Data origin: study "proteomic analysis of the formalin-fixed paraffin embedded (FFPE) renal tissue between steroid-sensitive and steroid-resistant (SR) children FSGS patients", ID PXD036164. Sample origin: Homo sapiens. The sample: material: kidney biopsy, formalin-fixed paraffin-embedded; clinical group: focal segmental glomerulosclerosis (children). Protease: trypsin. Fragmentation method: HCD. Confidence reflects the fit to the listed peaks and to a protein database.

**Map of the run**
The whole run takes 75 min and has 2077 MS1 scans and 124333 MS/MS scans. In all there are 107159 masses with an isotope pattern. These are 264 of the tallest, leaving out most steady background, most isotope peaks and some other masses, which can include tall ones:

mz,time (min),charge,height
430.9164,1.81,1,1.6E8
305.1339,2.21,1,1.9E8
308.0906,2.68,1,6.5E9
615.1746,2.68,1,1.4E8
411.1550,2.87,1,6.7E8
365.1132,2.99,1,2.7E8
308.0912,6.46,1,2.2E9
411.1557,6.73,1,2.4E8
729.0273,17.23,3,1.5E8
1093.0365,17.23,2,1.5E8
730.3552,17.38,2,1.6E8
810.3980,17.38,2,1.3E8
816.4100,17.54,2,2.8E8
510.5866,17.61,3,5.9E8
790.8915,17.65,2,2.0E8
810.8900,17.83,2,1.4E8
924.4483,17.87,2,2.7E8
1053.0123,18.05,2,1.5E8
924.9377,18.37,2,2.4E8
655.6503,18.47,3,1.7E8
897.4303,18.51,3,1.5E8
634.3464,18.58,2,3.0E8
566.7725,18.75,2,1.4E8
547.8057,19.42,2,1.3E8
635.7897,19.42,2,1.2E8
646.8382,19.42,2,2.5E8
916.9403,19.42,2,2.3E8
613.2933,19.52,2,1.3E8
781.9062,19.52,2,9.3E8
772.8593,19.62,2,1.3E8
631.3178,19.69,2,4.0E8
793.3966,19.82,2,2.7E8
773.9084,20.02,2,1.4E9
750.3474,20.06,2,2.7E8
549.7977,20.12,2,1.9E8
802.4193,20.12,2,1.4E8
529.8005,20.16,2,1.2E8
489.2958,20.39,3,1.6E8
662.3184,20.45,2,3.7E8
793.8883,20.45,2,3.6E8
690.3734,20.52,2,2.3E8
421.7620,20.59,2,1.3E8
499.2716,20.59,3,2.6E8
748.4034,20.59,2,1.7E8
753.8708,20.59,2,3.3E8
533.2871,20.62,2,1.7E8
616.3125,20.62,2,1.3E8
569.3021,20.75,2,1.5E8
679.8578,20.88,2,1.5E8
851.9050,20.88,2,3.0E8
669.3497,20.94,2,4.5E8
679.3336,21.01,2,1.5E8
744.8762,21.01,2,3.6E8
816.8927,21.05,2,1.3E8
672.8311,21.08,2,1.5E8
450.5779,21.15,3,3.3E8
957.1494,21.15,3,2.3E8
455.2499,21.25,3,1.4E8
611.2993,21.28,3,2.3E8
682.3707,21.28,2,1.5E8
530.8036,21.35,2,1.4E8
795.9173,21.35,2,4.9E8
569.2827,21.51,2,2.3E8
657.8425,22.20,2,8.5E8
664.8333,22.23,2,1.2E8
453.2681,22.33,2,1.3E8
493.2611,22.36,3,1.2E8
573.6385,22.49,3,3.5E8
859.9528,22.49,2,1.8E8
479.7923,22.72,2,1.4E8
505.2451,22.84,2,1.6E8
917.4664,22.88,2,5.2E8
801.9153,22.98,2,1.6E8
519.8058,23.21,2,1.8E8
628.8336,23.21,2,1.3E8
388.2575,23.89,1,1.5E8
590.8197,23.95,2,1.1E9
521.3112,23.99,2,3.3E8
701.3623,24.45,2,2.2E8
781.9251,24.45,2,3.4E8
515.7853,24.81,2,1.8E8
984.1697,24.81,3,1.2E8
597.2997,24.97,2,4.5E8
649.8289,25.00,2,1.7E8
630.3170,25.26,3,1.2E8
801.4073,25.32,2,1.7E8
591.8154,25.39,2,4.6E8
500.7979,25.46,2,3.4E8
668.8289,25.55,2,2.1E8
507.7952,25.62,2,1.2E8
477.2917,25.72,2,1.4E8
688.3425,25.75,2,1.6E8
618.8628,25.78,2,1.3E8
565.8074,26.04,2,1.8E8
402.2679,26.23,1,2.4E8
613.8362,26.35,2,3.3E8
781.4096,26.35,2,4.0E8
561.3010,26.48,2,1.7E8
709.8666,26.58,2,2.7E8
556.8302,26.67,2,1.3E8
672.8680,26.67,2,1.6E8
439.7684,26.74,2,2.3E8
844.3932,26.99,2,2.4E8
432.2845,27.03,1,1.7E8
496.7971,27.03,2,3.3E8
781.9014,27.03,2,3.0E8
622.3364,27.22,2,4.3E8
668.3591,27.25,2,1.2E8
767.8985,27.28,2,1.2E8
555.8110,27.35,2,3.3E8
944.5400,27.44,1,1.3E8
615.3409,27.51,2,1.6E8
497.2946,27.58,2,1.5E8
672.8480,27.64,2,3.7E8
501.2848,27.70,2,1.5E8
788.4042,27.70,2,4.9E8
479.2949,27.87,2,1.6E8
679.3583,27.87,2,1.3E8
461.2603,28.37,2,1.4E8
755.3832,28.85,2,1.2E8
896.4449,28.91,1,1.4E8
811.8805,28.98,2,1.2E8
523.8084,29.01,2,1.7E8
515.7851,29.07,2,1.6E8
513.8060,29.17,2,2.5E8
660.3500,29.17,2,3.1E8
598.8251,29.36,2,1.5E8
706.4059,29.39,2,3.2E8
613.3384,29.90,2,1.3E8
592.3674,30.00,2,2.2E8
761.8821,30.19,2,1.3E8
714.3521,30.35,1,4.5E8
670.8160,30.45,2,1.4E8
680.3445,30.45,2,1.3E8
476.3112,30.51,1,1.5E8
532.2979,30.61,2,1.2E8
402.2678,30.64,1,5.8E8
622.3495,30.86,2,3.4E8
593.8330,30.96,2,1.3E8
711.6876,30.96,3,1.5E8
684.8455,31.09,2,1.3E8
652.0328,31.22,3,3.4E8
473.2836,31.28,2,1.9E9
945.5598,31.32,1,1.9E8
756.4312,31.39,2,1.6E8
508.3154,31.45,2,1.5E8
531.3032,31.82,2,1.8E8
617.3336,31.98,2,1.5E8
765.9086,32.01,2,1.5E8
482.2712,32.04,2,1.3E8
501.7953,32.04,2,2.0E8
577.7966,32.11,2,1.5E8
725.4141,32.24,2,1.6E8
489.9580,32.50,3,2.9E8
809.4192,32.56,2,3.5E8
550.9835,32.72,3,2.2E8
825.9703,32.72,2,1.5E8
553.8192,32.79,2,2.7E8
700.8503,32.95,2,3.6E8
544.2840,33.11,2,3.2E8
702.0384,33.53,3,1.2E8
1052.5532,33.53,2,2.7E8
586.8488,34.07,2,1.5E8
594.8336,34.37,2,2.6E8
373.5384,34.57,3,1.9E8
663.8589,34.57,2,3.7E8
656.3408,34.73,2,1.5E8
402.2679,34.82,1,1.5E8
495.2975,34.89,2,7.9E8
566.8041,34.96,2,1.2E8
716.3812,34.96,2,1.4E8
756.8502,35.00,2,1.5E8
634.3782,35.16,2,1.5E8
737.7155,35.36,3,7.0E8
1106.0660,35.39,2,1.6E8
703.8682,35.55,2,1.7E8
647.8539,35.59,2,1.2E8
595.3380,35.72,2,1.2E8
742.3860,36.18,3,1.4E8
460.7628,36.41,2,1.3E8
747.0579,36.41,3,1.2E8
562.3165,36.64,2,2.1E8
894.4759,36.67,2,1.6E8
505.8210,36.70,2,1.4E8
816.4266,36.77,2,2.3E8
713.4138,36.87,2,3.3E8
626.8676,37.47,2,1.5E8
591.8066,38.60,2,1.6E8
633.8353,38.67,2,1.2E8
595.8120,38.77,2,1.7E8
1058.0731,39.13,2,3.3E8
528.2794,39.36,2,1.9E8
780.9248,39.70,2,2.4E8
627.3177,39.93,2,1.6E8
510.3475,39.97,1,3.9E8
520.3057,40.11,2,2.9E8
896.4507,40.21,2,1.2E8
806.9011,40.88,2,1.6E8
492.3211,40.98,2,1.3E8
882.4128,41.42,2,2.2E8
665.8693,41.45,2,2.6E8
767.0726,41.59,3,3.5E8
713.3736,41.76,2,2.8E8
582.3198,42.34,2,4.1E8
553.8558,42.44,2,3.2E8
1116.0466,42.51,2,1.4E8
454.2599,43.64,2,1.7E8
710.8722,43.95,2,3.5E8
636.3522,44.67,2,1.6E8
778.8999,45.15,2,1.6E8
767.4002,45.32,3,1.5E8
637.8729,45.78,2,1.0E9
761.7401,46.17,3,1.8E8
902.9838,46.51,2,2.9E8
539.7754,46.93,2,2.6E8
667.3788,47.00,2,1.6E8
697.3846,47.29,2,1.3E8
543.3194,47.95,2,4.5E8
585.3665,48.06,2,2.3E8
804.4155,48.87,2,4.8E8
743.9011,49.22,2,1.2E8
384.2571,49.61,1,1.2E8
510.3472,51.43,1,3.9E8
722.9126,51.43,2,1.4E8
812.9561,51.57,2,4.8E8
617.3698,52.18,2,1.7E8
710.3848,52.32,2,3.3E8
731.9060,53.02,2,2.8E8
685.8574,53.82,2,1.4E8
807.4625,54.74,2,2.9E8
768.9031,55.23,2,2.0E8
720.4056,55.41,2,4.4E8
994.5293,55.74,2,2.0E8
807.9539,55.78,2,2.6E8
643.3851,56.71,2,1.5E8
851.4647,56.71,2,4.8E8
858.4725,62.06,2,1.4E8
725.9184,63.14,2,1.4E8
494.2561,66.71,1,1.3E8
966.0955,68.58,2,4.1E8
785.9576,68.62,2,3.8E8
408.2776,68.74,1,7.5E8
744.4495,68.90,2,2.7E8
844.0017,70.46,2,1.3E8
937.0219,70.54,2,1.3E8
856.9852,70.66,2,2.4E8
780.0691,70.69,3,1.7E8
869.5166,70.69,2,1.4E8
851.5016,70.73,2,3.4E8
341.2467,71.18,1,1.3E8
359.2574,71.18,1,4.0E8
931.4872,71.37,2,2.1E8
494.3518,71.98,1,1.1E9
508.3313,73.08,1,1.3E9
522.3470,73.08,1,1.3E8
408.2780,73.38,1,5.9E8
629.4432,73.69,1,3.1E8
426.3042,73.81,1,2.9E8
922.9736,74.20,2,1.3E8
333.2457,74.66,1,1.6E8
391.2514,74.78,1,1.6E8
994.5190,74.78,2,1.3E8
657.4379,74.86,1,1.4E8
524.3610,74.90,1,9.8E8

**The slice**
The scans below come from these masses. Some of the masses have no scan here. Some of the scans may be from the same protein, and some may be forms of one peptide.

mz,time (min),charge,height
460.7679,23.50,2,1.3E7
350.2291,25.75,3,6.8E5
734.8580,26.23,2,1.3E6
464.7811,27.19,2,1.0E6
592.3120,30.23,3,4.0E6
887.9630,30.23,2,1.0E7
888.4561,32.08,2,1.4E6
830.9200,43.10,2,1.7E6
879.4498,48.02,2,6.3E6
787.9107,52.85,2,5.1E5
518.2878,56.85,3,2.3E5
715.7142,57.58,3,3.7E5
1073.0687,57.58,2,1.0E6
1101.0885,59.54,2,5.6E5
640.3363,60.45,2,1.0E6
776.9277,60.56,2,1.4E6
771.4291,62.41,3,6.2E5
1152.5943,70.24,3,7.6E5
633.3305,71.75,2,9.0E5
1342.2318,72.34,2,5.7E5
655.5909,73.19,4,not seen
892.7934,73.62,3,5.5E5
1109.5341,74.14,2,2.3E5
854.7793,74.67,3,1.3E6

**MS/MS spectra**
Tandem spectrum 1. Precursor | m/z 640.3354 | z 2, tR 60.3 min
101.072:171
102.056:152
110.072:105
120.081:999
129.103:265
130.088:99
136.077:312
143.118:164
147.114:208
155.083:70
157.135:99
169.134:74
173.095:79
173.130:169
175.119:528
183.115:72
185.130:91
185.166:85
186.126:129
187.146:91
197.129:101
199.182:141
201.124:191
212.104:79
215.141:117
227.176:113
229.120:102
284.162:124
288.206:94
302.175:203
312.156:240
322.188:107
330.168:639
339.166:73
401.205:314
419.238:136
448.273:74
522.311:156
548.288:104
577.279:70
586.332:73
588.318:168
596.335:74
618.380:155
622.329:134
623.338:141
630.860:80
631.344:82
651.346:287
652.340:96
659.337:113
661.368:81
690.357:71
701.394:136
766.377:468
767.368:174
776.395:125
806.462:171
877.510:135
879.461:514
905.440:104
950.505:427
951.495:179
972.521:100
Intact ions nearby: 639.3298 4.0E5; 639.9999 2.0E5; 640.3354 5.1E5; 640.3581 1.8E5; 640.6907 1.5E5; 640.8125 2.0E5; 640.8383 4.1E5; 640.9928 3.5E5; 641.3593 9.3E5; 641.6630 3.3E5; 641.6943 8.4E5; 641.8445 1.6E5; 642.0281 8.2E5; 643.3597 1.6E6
Ions assigned:
102.056 a1
120.081 imm(F)
157.135 internal LA-CO
173.130 internal SL-CO
175.119 y1
183.115 internal SL-H2O
185.130 internal LA
201.124 internal SL
229.120 internal LD
302.175 a3
312.156 b3-H2O
322.188 y2
330.168 b3
401.205 b4
522.311 y4
651.346 y5
766.377 y6
879.461 y7
950.505 y8
Match: [+27.9949]-TSLALDESLFR 85%

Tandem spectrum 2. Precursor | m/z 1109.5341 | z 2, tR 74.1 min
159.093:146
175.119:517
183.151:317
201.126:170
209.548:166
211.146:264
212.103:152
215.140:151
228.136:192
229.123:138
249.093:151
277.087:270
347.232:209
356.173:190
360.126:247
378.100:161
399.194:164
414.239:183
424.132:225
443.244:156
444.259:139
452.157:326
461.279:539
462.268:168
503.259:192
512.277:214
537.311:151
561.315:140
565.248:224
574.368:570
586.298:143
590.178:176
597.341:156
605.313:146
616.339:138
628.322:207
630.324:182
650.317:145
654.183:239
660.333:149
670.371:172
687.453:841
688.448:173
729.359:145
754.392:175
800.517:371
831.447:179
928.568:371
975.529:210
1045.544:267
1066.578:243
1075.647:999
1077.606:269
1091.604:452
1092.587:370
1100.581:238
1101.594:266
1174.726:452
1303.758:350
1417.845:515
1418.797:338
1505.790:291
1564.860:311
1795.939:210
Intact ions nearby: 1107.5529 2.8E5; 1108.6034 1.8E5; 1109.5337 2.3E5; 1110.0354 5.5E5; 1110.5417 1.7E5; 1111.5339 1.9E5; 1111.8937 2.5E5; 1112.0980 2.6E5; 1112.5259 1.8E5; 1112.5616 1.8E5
Ions assigned:
249.093 a2
277.087 b2
347.232 y3
360.126 b3-CH4SO
378.100 internal M[+15.9949]DD
461.279 y4
574.368 y5
590.178 b5-CH4SO
654.183 b5
687.453 y6
800.517 y7
831.447 y14-H2O²⁺
928.568 y8
1075.647 y9
1174.726 y10
1303.758 y11
1564.860 y13
Match: M[+15.9949]EM[+15.9949]DDFNEVFQILLNTVK 99%

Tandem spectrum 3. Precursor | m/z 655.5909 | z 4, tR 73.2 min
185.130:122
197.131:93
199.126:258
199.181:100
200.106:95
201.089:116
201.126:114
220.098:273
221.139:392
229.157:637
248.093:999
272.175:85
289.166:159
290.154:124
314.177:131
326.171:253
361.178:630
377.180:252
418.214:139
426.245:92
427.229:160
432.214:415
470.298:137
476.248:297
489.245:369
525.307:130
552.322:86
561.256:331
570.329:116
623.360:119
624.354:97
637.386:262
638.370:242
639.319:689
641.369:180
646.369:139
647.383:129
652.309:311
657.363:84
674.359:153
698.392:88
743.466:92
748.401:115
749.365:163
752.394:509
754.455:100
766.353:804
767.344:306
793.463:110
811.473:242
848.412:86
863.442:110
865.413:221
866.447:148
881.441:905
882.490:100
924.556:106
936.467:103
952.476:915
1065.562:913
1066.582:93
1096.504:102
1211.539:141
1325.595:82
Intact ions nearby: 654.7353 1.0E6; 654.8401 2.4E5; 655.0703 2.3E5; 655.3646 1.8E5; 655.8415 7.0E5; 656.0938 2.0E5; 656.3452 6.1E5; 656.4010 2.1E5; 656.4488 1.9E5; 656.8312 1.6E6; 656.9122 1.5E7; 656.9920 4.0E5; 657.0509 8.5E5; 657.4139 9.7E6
Ions assigned:
201.089 y3-NH3²⁺
289.166 y2
418.214 y3
489.245 y4
552.322 b6-H2O
570.329 b6
623.360 b7-H2O
641.369 b7
652.309 y5
754.455 b8
766.353 y6
793.463 b9-H2O
811.473 b9
848.412 y15²⁺
865.413 y7
924.556 b10
936.467 y8
1096.504 y9
1211.539 y10
Match: IGIASQALGIAQTALDC[+57.0215]AVNYAENR 99%

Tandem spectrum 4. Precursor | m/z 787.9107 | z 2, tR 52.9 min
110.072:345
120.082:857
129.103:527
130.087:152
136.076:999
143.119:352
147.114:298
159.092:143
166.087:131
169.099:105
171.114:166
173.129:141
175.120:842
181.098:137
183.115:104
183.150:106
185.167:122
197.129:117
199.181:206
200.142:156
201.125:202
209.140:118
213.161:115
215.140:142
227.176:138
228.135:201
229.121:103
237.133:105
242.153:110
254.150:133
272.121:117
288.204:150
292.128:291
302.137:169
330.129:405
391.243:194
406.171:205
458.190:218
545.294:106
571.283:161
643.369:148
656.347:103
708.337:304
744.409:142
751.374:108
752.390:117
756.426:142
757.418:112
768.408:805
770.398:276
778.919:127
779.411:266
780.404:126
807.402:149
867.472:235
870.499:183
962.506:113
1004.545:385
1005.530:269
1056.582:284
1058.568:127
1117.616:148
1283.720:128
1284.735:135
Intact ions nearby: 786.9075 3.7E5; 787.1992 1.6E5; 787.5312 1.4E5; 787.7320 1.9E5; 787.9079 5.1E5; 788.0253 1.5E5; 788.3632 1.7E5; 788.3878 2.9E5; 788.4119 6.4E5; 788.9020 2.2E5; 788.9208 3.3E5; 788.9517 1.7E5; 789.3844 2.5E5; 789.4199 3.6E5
Ions assigned:
110.072 imm(H)
120.082 imm(F)
175.120 y1
302.137 a3
330.129 b3
458.190 b4
571.283 b5
708.337 b6
751.374 y6-NH3
768.408 y6
779.411 a7
807.402 b7
867.472 y7
1004.545 y8
1117.616 y9
Match: [+27.9949]-SDVQIHVPTFTFR 85%

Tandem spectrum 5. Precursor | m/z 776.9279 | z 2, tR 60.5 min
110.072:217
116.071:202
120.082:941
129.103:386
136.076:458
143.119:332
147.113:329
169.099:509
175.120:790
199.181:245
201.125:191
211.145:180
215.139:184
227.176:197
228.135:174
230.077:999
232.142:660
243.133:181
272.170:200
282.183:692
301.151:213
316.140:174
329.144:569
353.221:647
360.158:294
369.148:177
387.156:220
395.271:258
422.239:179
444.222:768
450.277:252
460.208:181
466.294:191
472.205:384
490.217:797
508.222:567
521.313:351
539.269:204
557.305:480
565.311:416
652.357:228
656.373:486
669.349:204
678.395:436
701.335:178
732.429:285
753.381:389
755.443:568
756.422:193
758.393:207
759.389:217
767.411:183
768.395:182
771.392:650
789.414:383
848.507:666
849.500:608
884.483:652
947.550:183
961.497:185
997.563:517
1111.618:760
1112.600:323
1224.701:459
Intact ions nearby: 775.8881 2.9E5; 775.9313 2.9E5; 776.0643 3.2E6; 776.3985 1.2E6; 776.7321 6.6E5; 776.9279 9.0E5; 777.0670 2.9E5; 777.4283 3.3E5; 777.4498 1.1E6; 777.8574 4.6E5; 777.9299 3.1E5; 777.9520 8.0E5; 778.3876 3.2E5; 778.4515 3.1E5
Ions assigned:
175.120 y1
230.077 b2
232.142 y2
301.151 a3
329.144 b3
444.222 y4
557.305 y5
656.373 y6
669.349 b6
755.443 y7
884.483 y8
997.563 y9
1111.618 y10
1224.701 y11
Match: DNVLNLEVVLPDGR 99%

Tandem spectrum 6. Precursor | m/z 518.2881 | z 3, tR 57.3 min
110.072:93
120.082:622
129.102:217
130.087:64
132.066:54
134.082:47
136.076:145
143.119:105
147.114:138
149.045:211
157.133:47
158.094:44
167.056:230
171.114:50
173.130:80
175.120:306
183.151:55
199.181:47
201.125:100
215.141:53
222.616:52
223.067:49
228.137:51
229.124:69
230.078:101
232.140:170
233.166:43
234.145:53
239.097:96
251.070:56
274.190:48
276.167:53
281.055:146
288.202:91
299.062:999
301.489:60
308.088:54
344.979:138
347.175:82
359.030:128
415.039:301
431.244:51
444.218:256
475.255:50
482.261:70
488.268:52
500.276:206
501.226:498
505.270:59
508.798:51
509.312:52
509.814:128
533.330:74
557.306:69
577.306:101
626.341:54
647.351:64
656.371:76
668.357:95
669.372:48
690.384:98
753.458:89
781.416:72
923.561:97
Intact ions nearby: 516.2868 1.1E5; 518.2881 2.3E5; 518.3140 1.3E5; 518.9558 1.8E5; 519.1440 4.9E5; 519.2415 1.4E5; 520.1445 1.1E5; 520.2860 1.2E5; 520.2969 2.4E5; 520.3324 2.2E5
The same neutral mass as scan 5, in a different charge state, but 3 min earlier. Recurring here: that scan's b2, y1, y2, y4, y5 and y6.
Ions assigned:
158.094 y1-NH3
175.120 y1
222.616 y4²⁺
230.078 b2
232.140 y2
444.218 y4
557.306 y5
656.371 y6
Match: DNVLNLEVVLPDGR 90%

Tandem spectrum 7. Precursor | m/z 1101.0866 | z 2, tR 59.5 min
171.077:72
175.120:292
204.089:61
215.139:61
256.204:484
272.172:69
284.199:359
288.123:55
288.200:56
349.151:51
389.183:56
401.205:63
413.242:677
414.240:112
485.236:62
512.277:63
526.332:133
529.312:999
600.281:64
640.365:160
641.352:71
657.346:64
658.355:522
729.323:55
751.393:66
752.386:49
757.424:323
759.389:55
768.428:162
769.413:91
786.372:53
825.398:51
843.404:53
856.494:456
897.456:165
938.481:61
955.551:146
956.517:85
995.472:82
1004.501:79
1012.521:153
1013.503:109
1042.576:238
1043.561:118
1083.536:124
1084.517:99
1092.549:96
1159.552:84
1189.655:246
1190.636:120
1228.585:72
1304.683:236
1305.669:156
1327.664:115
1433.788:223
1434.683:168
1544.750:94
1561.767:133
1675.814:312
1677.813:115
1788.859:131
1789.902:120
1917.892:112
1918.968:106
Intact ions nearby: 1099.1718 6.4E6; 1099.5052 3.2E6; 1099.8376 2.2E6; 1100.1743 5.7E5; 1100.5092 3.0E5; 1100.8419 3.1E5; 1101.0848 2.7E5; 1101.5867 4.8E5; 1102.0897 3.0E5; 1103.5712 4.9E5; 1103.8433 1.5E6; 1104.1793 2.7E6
Ions assigned:
175.120 y1
256.204 a2
284.199 b2
413.242 b3
414.240 y4-H2O
485.236 internal ELNQ
512.277 y5-NH3
526.332 b4
529.312 y5
640.365 b5
658.355 y6
751.393 b6-NH3
757.424 y7
768.428 b6
856.494 y8
897.456 b7
955.551 y9
995.472 b8-NH3
1042.576 y10
1092.549 precursor-NH3²⁺
1159.552 b9
1189.655 y11
1228.585 b10-H2O
1304.683 y12
1327.664 b11-H2O
1544.750 y14-NH3
1561.767 y14
1675.814 y15
Match: [+57.0215]-ILELNQEDFSVVVEPGVTR 70%

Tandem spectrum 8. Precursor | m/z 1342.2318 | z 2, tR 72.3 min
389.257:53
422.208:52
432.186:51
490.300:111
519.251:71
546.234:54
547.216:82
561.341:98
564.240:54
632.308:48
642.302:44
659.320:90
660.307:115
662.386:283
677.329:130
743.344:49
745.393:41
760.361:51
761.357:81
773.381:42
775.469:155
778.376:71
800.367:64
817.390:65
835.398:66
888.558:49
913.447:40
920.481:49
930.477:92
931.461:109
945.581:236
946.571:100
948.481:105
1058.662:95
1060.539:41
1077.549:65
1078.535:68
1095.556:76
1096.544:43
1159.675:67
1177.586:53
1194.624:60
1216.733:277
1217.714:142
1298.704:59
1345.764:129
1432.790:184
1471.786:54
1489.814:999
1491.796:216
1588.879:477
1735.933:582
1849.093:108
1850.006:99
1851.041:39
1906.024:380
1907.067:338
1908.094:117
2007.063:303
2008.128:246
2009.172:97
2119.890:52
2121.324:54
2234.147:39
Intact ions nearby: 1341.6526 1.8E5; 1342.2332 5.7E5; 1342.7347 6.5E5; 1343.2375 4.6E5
Ions assigned:
389.257 y3
432.186 b5-H2O
490.300 y4
546.234 b6-H2O
547.216 b6-NH3
561.341 y5
564.240 b6
659.320 b7-H2O
660.307 b7-NH3
662.386 y6
677.329 b7
760.361 b8-H2O
761.357 b8-NH3
775.469 y7
778.376 b8
817.390 b9-H2O
835.398 b9
888.558 y8
920.481 a10
930.477 b10-H2O
931.461 b10-NH3
945.581 y9
948.481 b10
1058.662 y10
1077.549 b11-H2O
1078.535 b11-NH3
1095.556 b11
1177.586 b12-NH3
1194.624 b12
1216.733 y12
1298.704 y26²⁺
1345.764 y13
1432.790 y14
1471.786 y15-H2O
1489.814 y15
1588.879 y16
1735.933 y17
Match: SAAGYNLTGLFVGSEGTLGLITATTLR 99%

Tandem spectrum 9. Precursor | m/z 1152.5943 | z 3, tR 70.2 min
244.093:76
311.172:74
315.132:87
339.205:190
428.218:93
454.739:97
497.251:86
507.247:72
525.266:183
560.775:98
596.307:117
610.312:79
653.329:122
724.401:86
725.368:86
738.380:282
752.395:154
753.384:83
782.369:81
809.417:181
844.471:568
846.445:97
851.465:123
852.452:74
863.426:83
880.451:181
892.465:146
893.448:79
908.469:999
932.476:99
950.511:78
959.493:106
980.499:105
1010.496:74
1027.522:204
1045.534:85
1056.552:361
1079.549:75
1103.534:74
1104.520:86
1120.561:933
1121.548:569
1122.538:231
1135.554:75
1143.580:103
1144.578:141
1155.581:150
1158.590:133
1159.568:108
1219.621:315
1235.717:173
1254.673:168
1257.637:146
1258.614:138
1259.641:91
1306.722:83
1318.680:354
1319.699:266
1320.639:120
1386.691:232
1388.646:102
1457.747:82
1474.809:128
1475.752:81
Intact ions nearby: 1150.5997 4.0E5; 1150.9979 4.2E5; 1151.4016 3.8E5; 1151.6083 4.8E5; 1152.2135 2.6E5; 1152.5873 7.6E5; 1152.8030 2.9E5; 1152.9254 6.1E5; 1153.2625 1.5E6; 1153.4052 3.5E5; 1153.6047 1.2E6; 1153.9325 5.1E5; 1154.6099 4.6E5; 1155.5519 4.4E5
Ions assigned:
244.093 internal QD
311.172 internal PNV
315.132 internal QGE
339.205 internal PIQ
428.218 b4
454.739 y8²⁺
525.266 b5
560.775 y10²⁺
596.307 internal PIQGEA
610.312 y11²⁺
738.380 b7
809.417 b8
844.471 y8-CH4SO
863.426 b9-NH3
880.451 b9
908.469 y8
959.493 y9-CH4SO
1010.496 b10-NH3
1027.522 b10
1056.552 y10-CH4SO
1103.534 y10-NH3
1120.561 y10
1219.621 y11
1257.637 b12
1318.680 y12
1386.691 b13
1457.747 y14-NH3
Match: ALQDPNVAAFMVEPIQGEAGVVVPDPGYLM[+15.9949]GVR 90%

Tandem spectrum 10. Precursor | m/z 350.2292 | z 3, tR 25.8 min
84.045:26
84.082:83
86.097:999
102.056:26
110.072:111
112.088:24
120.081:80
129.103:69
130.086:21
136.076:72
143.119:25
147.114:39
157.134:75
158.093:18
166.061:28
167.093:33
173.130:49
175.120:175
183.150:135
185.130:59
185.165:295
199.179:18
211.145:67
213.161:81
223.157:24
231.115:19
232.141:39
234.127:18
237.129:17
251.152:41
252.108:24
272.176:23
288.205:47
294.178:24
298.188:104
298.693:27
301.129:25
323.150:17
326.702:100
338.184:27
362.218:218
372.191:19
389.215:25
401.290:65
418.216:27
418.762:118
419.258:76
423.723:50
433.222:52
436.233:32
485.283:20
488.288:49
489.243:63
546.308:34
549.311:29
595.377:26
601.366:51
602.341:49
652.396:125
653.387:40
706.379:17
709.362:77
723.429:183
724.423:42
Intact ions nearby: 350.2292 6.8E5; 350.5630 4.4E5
Ions assigned:
86.097 imm(L/I)
110.072 imm(H)
112.088 imm(R-NH3)
157.134 internal IA-CO
158.093 y1-NH3
175.120 y1
185.130 internal IA
185.165 a2
213.161 b2
288.205 y2
298.188 y4²⁺
323.150 internal AGH[+57.0215]
326.702 y5²⁺
362.218 y6²⁺
401.290 y3
418.762 y7²⁺
436.233 internal IAGH[+57.0215]
595.377 y4
652.396 y5
723.429 y6
Match: LVIAGH[+57.0215]LLR 90%

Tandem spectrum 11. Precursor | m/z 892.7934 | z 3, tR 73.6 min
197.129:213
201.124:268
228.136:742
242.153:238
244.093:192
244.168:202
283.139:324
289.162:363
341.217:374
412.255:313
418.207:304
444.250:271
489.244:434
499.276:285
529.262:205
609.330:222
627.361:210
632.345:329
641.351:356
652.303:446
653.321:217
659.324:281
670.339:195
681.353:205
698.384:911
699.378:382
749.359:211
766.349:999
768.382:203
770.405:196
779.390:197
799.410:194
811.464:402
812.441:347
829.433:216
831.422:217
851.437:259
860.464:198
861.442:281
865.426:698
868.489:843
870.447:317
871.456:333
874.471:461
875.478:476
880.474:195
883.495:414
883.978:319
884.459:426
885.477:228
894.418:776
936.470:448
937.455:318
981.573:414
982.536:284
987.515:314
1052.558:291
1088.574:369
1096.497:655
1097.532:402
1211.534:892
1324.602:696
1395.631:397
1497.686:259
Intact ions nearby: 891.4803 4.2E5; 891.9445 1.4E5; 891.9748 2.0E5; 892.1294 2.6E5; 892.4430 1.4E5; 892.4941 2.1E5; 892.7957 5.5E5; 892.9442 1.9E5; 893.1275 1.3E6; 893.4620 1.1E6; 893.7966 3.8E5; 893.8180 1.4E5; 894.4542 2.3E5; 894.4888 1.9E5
Compared with scan 3, this peptide measures about 57.02 Da heavier. Recurring here: that scan's y3, y4, y5, y6, y7, y8, y9 and y10. Moved by the same mass: that scan's b7 to 698.384, b8 to 811.464, b9 to 868.489, b10 to 981.573.
Ions assigned:
228.136 b2
244.093 internal EN
289.162 y2
341.217 b3
412.255 b4
418.207 y3
489.244 y4
609.330 b6-H2O
652.303 y5
681.353 b7-NH3
698.384 b7
766.349 y6
811.464 b8
865.426 y7
868.489 b9
936.470 y8
981.573 b10
1096.497 y9
1211.534 y10
1324.602 y11
1395.631 y12
Match: [+57.0215]-IGIASQALGIAQTALDC[+57.0215]AVNYAENR 75%

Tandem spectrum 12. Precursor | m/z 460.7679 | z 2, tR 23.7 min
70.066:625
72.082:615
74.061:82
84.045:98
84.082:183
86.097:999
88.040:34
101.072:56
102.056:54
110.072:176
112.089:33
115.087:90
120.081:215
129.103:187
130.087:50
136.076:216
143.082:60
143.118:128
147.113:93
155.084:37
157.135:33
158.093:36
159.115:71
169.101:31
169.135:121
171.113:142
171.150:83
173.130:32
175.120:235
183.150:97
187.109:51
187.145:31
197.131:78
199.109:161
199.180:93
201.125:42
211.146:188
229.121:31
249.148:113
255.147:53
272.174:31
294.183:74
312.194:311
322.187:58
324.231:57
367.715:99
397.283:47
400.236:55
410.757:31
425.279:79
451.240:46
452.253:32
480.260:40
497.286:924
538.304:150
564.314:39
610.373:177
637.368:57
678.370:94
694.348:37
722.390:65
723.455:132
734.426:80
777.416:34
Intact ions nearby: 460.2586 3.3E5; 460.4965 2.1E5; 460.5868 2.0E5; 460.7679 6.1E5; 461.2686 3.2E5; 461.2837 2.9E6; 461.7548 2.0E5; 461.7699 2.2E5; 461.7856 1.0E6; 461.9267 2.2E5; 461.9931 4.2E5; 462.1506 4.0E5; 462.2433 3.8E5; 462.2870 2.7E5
Ions assigned:
70.066 imm(P)
72.082 imm(V)
86.097 imm(L/I)
112.089 imm(R-NH3)
136.076 imm(Y)
158.093 y1-NH3
159.115 a2
175.120 y1
187.109 b2
367.715 y6²⁺
452.253 precursor-NH3²⁺
538.304 y4
637.368 y5
734.426 y6
Match: VSPVSYLR 95%
Likely also present: TPLLPGAPR (2+), giving b2 199.109, y2 272.174, b3 312.194, b4 425.279, y5 497.286, y6 610.373, y7 723.455

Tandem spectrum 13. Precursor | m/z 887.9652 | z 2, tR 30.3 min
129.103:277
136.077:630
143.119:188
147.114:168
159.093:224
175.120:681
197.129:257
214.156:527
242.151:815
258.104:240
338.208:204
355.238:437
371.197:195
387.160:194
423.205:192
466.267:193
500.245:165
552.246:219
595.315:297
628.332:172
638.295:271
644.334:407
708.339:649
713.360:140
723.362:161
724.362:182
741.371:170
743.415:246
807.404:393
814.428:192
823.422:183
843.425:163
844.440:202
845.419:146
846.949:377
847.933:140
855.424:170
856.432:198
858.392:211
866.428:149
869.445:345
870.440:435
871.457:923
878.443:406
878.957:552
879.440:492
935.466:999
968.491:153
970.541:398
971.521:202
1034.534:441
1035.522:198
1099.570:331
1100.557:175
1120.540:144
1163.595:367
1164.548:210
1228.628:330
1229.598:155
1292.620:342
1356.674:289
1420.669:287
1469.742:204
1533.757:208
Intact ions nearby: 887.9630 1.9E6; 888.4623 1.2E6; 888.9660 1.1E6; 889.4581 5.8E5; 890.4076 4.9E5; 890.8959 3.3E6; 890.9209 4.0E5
Ions assigned:
175.120 y1
214.156 a2
242.151 b2
338.208 b3-NH3
355.238 b3
423.205 y3
466.267 b4-NH3
552.246 y4
595.315 b5-NH3
638.295 y12-NH3²⁺
644.334 y6-CH4SO
708.339 y6
723.362 b6-H2O
724.362 b6-NH3
741.371 b6
807.404 y7
823.422 b7-NH3
878.443 y8
878.957 precursor-H2O²⁺
879.440 precursor-NH3²⁺
935.466 y9
968.491 b9
970.541 y10-CH4SO
1034.534 y10
1163.595 y11
1228.628 y12-CH4SO
1292.620 y12
1356.674 y13-CH4SO
1420.669 y13
1533.757 y14
Match: QLLQEEVGAVGVETM[+15.9949]R 99%

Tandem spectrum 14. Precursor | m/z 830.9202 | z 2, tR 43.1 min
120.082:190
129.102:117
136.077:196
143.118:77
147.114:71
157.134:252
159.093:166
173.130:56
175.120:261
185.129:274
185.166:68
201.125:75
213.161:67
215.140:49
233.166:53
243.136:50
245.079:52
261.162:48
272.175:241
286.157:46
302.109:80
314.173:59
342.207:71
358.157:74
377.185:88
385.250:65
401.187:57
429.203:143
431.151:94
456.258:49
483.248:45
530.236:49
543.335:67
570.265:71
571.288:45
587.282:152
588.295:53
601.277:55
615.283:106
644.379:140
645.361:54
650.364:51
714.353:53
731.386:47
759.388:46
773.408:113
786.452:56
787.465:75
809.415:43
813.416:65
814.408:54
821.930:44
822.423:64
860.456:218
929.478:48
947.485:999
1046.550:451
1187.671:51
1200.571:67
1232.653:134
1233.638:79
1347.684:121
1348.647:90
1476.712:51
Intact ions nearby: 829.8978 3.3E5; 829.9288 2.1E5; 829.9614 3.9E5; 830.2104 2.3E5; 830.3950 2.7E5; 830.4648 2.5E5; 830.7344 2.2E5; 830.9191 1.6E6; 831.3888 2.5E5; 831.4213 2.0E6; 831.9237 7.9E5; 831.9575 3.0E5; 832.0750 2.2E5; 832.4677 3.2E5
Ions assigned:
157.134 a2
159.093 imm(W)
175.120 y1
185.129 b2
215.140 internal LE-CO
243.136 internal LE
245.079 internal ED
272.175 y2
286.157 internal WV
314.173 b3
401.187 internal DWV
429.203 b4
543.335 y5
615.283 b5
644.379 y6
714.353 b6
860.456 y8
929.478 y9-H2O
947.485 y9
1046.550 y10
1232.653 y11
1347.684 y12
1476.712 y13
Match: ALEDWVSSETSALPR 99%

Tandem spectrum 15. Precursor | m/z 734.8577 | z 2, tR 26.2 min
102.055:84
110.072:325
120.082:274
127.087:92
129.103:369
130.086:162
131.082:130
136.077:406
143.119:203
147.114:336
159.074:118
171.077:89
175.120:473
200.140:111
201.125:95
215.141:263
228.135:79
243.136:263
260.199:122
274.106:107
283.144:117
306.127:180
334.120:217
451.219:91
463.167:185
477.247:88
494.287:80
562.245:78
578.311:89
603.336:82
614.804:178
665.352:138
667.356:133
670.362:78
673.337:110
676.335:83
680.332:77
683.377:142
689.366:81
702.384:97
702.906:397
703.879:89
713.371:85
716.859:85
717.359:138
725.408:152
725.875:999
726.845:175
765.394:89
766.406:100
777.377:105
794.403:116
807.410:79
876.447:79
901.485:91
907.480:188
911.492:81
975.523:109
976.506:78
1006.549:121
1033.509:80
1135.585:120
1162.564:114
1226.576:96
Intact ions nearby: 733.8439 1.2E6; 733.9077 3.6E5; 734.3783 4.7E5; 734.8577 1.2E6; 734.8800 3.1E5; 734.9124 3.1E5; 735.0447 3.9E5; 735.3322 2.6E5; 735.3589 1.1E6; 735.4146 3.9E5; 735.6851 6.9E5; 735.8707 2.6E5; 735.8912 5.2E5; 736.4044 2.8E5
Ions assigned:
102.055 imm(E)
129.103 y1-H2O
130.086 y1-NH3
147.114 y1
306.127 a2
334.120 b2
463.167 b3
562.245 b4
578.311 y5
665.352 y6
777.377 y7-NH3
794.403 y7
907.480 y8
1006.549 y9
1135.585 y10
Match: M[+15.9949]WEVLESTTQTK 90%

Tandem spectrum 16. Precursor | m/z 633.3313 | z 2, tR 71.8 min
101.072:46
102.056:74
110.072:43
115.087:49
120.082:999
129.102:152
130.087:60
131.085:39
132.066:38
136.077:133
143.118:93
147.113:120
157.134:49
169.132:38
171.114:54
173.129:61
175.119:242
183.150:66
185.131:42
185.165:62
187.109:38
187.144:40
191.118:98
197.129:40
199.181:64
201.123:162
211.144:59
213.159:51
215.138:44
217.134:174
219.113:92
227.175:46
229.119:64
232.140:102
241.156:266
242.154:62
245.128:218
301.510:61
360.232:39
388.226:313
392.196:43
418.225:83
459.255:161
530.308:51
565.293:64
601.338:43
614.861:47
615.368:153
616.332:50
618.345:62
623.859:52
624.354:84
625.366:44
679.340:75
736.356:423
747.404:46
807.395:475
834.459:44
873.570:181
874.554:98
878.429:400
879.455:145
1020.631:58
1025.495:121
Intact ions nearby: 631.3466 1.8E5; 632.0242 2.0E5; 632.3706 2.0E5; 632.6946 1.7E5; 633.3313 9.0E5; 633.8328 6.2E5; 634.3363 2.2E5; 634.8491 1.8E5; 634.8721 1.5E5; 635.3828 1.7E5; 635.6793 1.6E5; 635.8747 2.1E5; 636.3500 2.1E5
Ions assigned:
120.082 imm(F)
175.119 y1
191.118 internal FA-CO
213.159 a2
219.113 internal FA
232.140 y2
241.156 b2
360.232 a3
388.226 b3
418.225 y3
459.255 b4
530.308 b5
565.293 y4
679.340 y5
736.356 y6
807.395 y7
878.429 y8
1025.495 y9
Match: [+27.9949]-IVFAAGNFWGR 90%

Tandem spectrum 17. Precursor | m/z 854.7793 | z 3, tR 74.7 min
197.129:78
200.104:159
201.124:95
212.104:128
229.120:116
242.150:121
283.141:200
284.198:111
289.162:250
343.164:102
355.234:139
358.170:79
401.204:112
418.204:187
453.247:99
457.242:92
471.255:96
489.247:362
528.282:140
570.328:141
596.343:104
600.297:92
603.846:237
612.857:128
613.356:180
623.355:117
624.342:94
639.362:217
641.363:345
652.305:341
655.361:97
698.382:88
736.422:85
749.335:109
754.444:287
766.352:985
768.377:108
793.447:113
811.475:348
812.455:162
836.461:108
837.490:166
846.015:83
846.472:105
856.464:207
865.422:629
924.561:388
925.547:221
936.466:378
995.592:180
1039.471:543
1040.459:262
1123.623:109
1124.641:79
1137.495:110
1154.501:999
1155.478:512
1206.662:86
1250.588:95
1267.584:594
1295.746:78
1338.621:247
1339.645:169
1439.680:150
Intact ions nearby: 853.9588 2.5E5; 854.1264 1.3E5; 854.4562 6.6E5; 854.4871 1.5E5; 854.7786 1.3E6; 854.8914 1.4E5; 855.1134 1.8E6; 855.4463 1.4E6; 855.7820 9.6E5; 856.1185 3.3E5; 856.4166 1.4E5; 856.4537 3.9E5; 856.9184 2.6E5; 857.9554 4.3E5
Relative to scan 3, the neutral mass is about 57.02 Da lighter. Shared peaks include that scan's b10, y2, y3, y4, y5, y6, y7 and y8. Shifted by that mass: that scan's y9 to 1039.471, y10 to 1154.501.
Ions assigned:
200.104 internal QA
201.124 internal LD-CO
229.120 internal LD
242.150 internal GIA
284.198 b3
289.162 y2
355.234 b4
401.204 internal TALD
418.204 y3
489.247 y4
570.328 b6
623.355 b7-H2O
624.342 b7-NH3
641.363 b7
652.305 y5
749.335 y6-NH3
754.444 b8
766.352 y6
793.447 b9-H2O
811.475 b9
865.422 y7
924.561 b10
936.466 y8
995.592 b11
1039.471 y9
1154.501 y10
1267.584 y11
1295.746 b14
1338.621 y12
1439.680 y13
Match: IGIASQALGIAQTALDCAVNYAENR 99%

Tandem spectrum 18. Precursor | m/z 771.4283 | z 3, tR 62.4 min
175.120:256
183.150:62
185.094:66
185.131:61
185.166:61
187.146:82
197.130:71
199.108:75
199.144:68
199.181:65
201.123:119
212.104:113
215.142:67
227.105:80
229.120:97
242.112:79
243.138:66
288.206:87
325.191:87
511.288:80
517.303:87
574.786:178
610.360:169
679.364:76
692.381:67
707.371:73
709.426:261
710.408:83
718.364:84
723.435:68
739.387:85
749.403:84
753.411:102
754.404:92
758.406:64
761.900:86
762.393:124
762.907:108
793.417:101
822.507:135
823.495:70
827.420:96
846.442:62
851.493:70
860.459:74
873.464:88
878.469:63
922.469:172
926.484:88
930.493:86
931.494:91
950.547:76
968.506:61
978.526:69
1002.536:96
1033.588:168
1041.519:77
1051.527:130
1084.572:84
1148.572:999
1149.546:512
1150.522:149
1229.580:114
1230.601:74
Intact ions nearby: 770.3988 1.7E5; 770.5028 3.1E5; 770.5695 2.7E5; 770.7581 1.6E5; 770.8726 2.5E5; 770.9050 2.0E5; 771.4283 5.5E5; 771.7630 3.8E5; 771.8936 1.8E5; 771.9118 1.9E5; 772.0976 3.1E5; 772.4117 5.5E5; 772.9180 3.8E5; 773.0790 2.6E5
Ions assigned:
175.120 y1
197.130 b2
288.206 y2
511.288 internal PATLQ
574.786 y9²⁺
610.360 b6
709.426 b7
793.417 y6
822.507 b8
922.469 y7
1033.588 b10-H2O
1051.527 y8
1148.572 y9
Match: VPATLQVLQTLPEEN[+0.9840]YQVLR 45%; else VPATLQVLQTLPEENYQ[+0.9840]VLR 40%
The site of the modification is ambiguous.

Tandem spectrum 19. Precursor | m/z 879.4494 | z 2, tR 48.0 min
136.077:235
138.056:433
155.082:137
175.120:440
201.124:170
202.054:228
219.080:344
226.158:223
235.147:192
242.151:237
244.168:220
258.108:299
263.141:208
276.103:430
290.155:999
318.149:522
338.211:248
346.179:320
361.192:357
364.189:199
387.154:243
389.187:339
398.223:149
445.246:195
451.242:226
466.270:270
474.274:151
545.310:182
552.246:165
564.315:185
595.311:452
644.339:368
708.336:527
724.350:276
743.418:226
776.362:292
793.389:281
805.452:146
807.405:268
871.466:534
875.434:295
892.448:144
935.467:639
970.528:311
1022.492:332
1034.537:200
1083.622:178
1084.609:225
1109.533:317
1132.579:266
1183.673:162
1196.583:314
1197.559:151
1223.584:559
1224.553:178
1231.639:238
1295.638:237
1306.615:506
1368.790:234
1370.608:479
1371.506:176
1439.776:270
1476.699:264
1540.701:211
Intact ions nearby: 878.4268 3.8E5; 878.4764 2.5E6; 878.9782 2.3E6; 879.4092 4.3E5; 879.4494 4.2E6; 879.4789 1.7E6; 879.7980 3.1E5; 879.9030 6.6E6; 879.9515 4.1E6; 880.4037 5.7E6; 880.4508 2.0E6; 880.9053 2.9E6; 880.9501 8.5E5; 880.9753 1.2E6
Relative to scan 13, this peptide measures about 17.03 Da lighter. Shared peaks include scan 13's b2, y1, y4, y6, y7, y9 and y10. Shifted by that mass: scan 13's b6 to 724.350.
Ions assigned:
175.120 y1
242.151 b2
338.211 b3-NH3
466.270 b4
552.246 y4
595.311 b5
644.339 y6-CH4SO
708.336 y6
724.350 b6
807.405 y7
871.466 y9-CH4SO
935.467 y9
1034.537 y10
Match: QLLQ[-17.0265]EEVGAVGVETM[+15.9949]R 60%; else Q[-17.0265]LLQEEVGAVGVETM[+15.9949]R 5%
The site of the modification is ambiguous.

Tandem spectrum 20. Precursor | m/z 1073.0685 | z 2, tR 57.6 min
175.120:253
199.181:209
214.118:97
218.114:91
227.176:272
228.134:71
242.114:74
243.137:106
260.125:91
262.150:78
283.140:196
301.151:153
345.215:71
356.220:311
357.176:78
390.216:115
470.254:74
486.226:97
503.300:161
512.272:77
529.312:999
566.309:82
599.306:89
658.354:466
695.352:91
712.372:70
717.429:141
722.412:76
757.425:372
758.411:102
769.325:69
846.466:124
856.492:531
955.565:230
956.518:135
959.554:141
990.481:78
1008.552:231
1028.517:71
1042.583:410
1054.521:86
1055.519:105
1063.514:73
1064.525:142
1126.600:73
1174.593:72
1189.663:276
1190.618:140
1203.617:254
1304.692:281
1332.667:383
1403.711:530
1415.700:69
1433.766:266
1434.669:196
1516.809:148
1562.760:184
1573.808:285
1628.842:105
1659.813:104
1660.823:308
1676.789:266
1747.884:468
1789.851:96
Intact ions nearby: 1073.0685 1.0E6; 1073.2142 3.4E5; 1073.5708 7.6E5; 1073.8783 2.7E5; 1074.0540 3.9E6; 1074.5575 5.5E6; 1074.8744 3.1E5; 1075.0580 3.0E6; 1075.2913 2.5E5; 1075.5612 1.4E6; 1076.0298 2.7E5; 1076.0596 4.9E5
Ions assigned:
175.120 y1
199.181 a2
227.176 b2
228.134 internal LN
243.137 internal LE
356.220 b3
357.176 internal ELN
529.312 y5
658.354 y6
757.425 y7
856.492 y8
955.565 y9
1189.663 y11
1304.692 y12
Match: ILELNQ[+0.9840]EDFSVVVEPGVTR 85%; else ILELN[+0.9840]QEDFSVVVEPGVTR 10%
The site of the modification is ambiguous.

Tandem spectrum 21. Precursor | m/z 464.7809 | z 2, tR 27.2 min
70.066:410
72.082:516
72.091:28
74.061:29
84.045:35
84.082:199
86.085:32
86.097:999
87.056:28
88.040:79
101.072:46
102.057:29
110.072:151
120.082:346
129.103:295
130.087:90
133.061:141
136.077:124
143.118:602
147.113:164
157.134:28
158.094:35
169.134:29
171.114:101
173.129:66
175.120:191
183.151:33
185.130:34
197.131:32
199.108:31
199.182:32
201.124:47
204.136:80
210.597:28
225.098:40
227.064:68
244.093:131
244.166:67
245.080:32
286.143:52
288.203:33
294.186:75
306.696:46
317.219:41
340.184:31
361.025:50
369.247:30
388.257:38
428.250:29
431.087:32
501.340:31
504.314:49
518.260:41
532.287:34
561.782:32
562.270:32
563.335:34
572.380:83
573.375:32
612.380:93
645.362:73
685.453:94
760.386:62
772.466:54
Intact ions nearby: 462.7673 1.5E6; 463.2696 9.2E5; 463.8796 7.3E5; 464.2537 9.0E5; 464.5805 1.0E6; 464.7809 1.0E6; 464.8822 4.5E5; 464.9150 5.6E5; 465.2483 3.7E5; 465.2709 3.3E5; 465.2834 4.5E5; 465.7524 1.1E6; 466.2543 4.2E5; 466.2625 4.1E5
Ions assigned:
84.045 imm(Q-NH3)
84.082 imm(K-NH3)
86.097 imm(L/I)
88.040 a1
101.072 imm(Q)
129.103 y1-H2O
130.087 y1-NH3
147.113 y1
204.136 y2
227.064 b2-NH3
244.093 b2
317.219 y3
388.257 y4
501.340 y5
572.380 y6
Match: DQLALAIGK 99%

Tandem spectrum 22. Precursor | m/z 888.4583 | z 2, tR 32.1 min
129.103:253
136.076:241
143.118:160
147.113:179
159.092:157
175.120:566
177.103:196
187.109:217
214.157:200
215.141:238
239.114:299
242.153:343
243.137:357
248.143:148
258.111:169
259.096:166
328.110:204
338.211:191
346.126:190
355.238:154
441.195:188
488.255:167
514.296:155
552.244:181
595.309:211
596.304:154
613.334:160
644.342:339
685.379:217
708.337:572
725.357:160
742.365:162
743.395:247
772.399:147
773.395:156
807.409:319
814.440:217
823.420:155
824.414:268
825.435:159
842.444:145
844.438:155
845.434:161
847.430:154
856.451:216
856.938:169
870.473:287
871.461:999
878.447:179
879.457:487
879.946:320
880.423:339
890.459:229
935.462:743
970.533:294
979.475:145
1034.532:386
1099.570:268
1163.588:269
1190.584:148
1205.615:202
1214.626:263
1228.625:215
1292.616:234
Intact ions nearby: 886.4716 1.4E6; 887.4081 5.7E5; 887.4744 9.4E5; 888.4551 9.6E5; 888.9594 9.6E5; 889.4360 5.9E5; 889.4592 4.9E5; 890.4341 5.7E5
Compared with scan 13, the neutral mass is about 0.99 Da heavier. Recurring here: scan 13's y4, y6, y7, y8, y9, y10, y11 and y12. Moved by the same mass: that scan's b2 to 243.137, b6 to 742.365.
Ions assigned:
175.120 y1
215.141 a2
243.137 b2
338.211 b3-H2O
355.238 internal LLQ
552.244 y4
595.309 b5-H2O
596.304 b5-NH3
644.342 y6-CH4SO
708.337 y6
742.365 b6
807.409 y7
814.440 y8-CH4SO
823.420 b7-H2O
824.414 b7-NH3
856.451 precursor-CH4SO²⁺
871.461 y9-CH4SO
878.447 y8
879.457 precursor-H2O²⁺
879.946 precursor-NH3²⁺
935.462 y9
970.533 y10-CH4SO
1034.532 y10
1163.588 y11
1228.625 y12-CH4SO
1292.616 y12
Match: Q[+0.9840]LLQEEVGAVGVETM[+15.9949]R 55%; else QLLQ[+0.9840]EEVGAVGVETM[+15.9949]R 40%
The site of the modification is ambiguous.

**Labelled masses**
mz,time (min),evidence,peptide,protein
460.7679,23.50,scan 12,VSPVSYLR,NUP210
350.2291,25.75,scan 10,LVIAGH[+57.0215]LLR,ACADS
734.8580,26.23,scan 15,M[+15.9949]WEVLESTTQTK,-
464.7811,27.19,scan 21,DQLALAIGK,TSFM
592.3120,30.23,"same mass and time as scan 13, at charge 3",QLLQEEVGAVGVETM[+15.9949]R,LDHD
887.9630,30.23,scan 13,QLLQEEVGAVGVETM[+15.9949]R,LDHD
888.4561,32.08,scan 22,Q[+0.9840]LLQEEVGAVGVETM[+15.9949]R (site uncertain),LDHD
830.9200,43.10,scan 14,ALEDWVSSETSALPR,DCAF8
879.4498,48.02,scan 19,QLLQ[-17.0265]EEVGAVGVETM[+15.9949]R (uncertain),"LDHD, if the peptide is right"
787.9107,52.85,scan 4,[+27.9949]-SDVQIHVPTFTFR,PRKRA
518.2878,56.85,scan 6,DNVLNLEVVLPDGR,LDHD
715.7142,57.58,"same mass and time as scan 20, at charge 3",ILELNQ[+0.9840]EDFSVVVEPGVTR (site uncertain),LDHD
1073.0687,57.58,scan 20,ILELNQ[+0.9840]EDFSVVVEPGVTR (site uncertain),LDHD
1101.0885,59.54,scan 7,[+57.0215]-ILELNQEDFSVVVEPGVTR (uncertain),"LDHD, if the peptide is right"
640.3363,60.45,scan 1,[+27.9949]-TSLALDESLFR,PABPN1 (or a close relative)
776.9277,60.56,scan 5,DNVLNLEVVLPDGR,LDHD
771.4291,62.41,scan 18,VPATLQVLQTLPEEN[+0.9840]YQVLR (site uncertain),ARHGAP1
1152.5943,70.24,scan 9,ALQDPNVAAFMVEPIQGEAGVVVPDPGYLM[+15.9949]GVR,OAT
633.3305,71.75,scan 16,[+27.9949]-IVFAAGNFWGR,OAT
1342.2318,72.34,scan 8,SAAGYNLTGLFVGSEGTLGLITATTLR,LDHD
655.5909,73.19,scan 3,IGIASQALGIAQTALDC[+57.0215]AVNYAENR,ACADS
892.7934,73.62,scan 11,[+57.0215]-IGIASQALGIAQTALDC[+57.0215]AVNYAENR (uncertain),"ACADS, if the peptide is right"
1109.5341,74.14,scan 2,M[+15.9949]EM[+15.9949]DDFNEVFQILLNTVK,DIAPH1
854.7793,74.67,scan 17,IGIASQALGIAQTALDCAVNYAENR,ACADS

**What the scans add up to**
- Scans 3, 10 and 17: 2 peptides of Short-chain specific acyl-CoA dehydrogenase, mitochondrial (ACADS, P16219). These scans cover residues 273-297 and 400-408 of its 412 residues. Scan 11 may belong here too.
- Scans 5, 6, 8, 13, 20 and 22: 4 peptides of Probable D-lactate dehydrogenase, mitochondrial (LDHD, Q86WU2). These scans cover residues 122-140, 185-198, 235-261 and 474-489 of its 507 residues. Scans 7 and 19 may belong here too.
- Scans 9 and 16: 2 peptides of Ornithine aminotransferase, mitochondrial (OAT, P04181). These scans cover residues 170-180 and 218-250 of its 439 residues.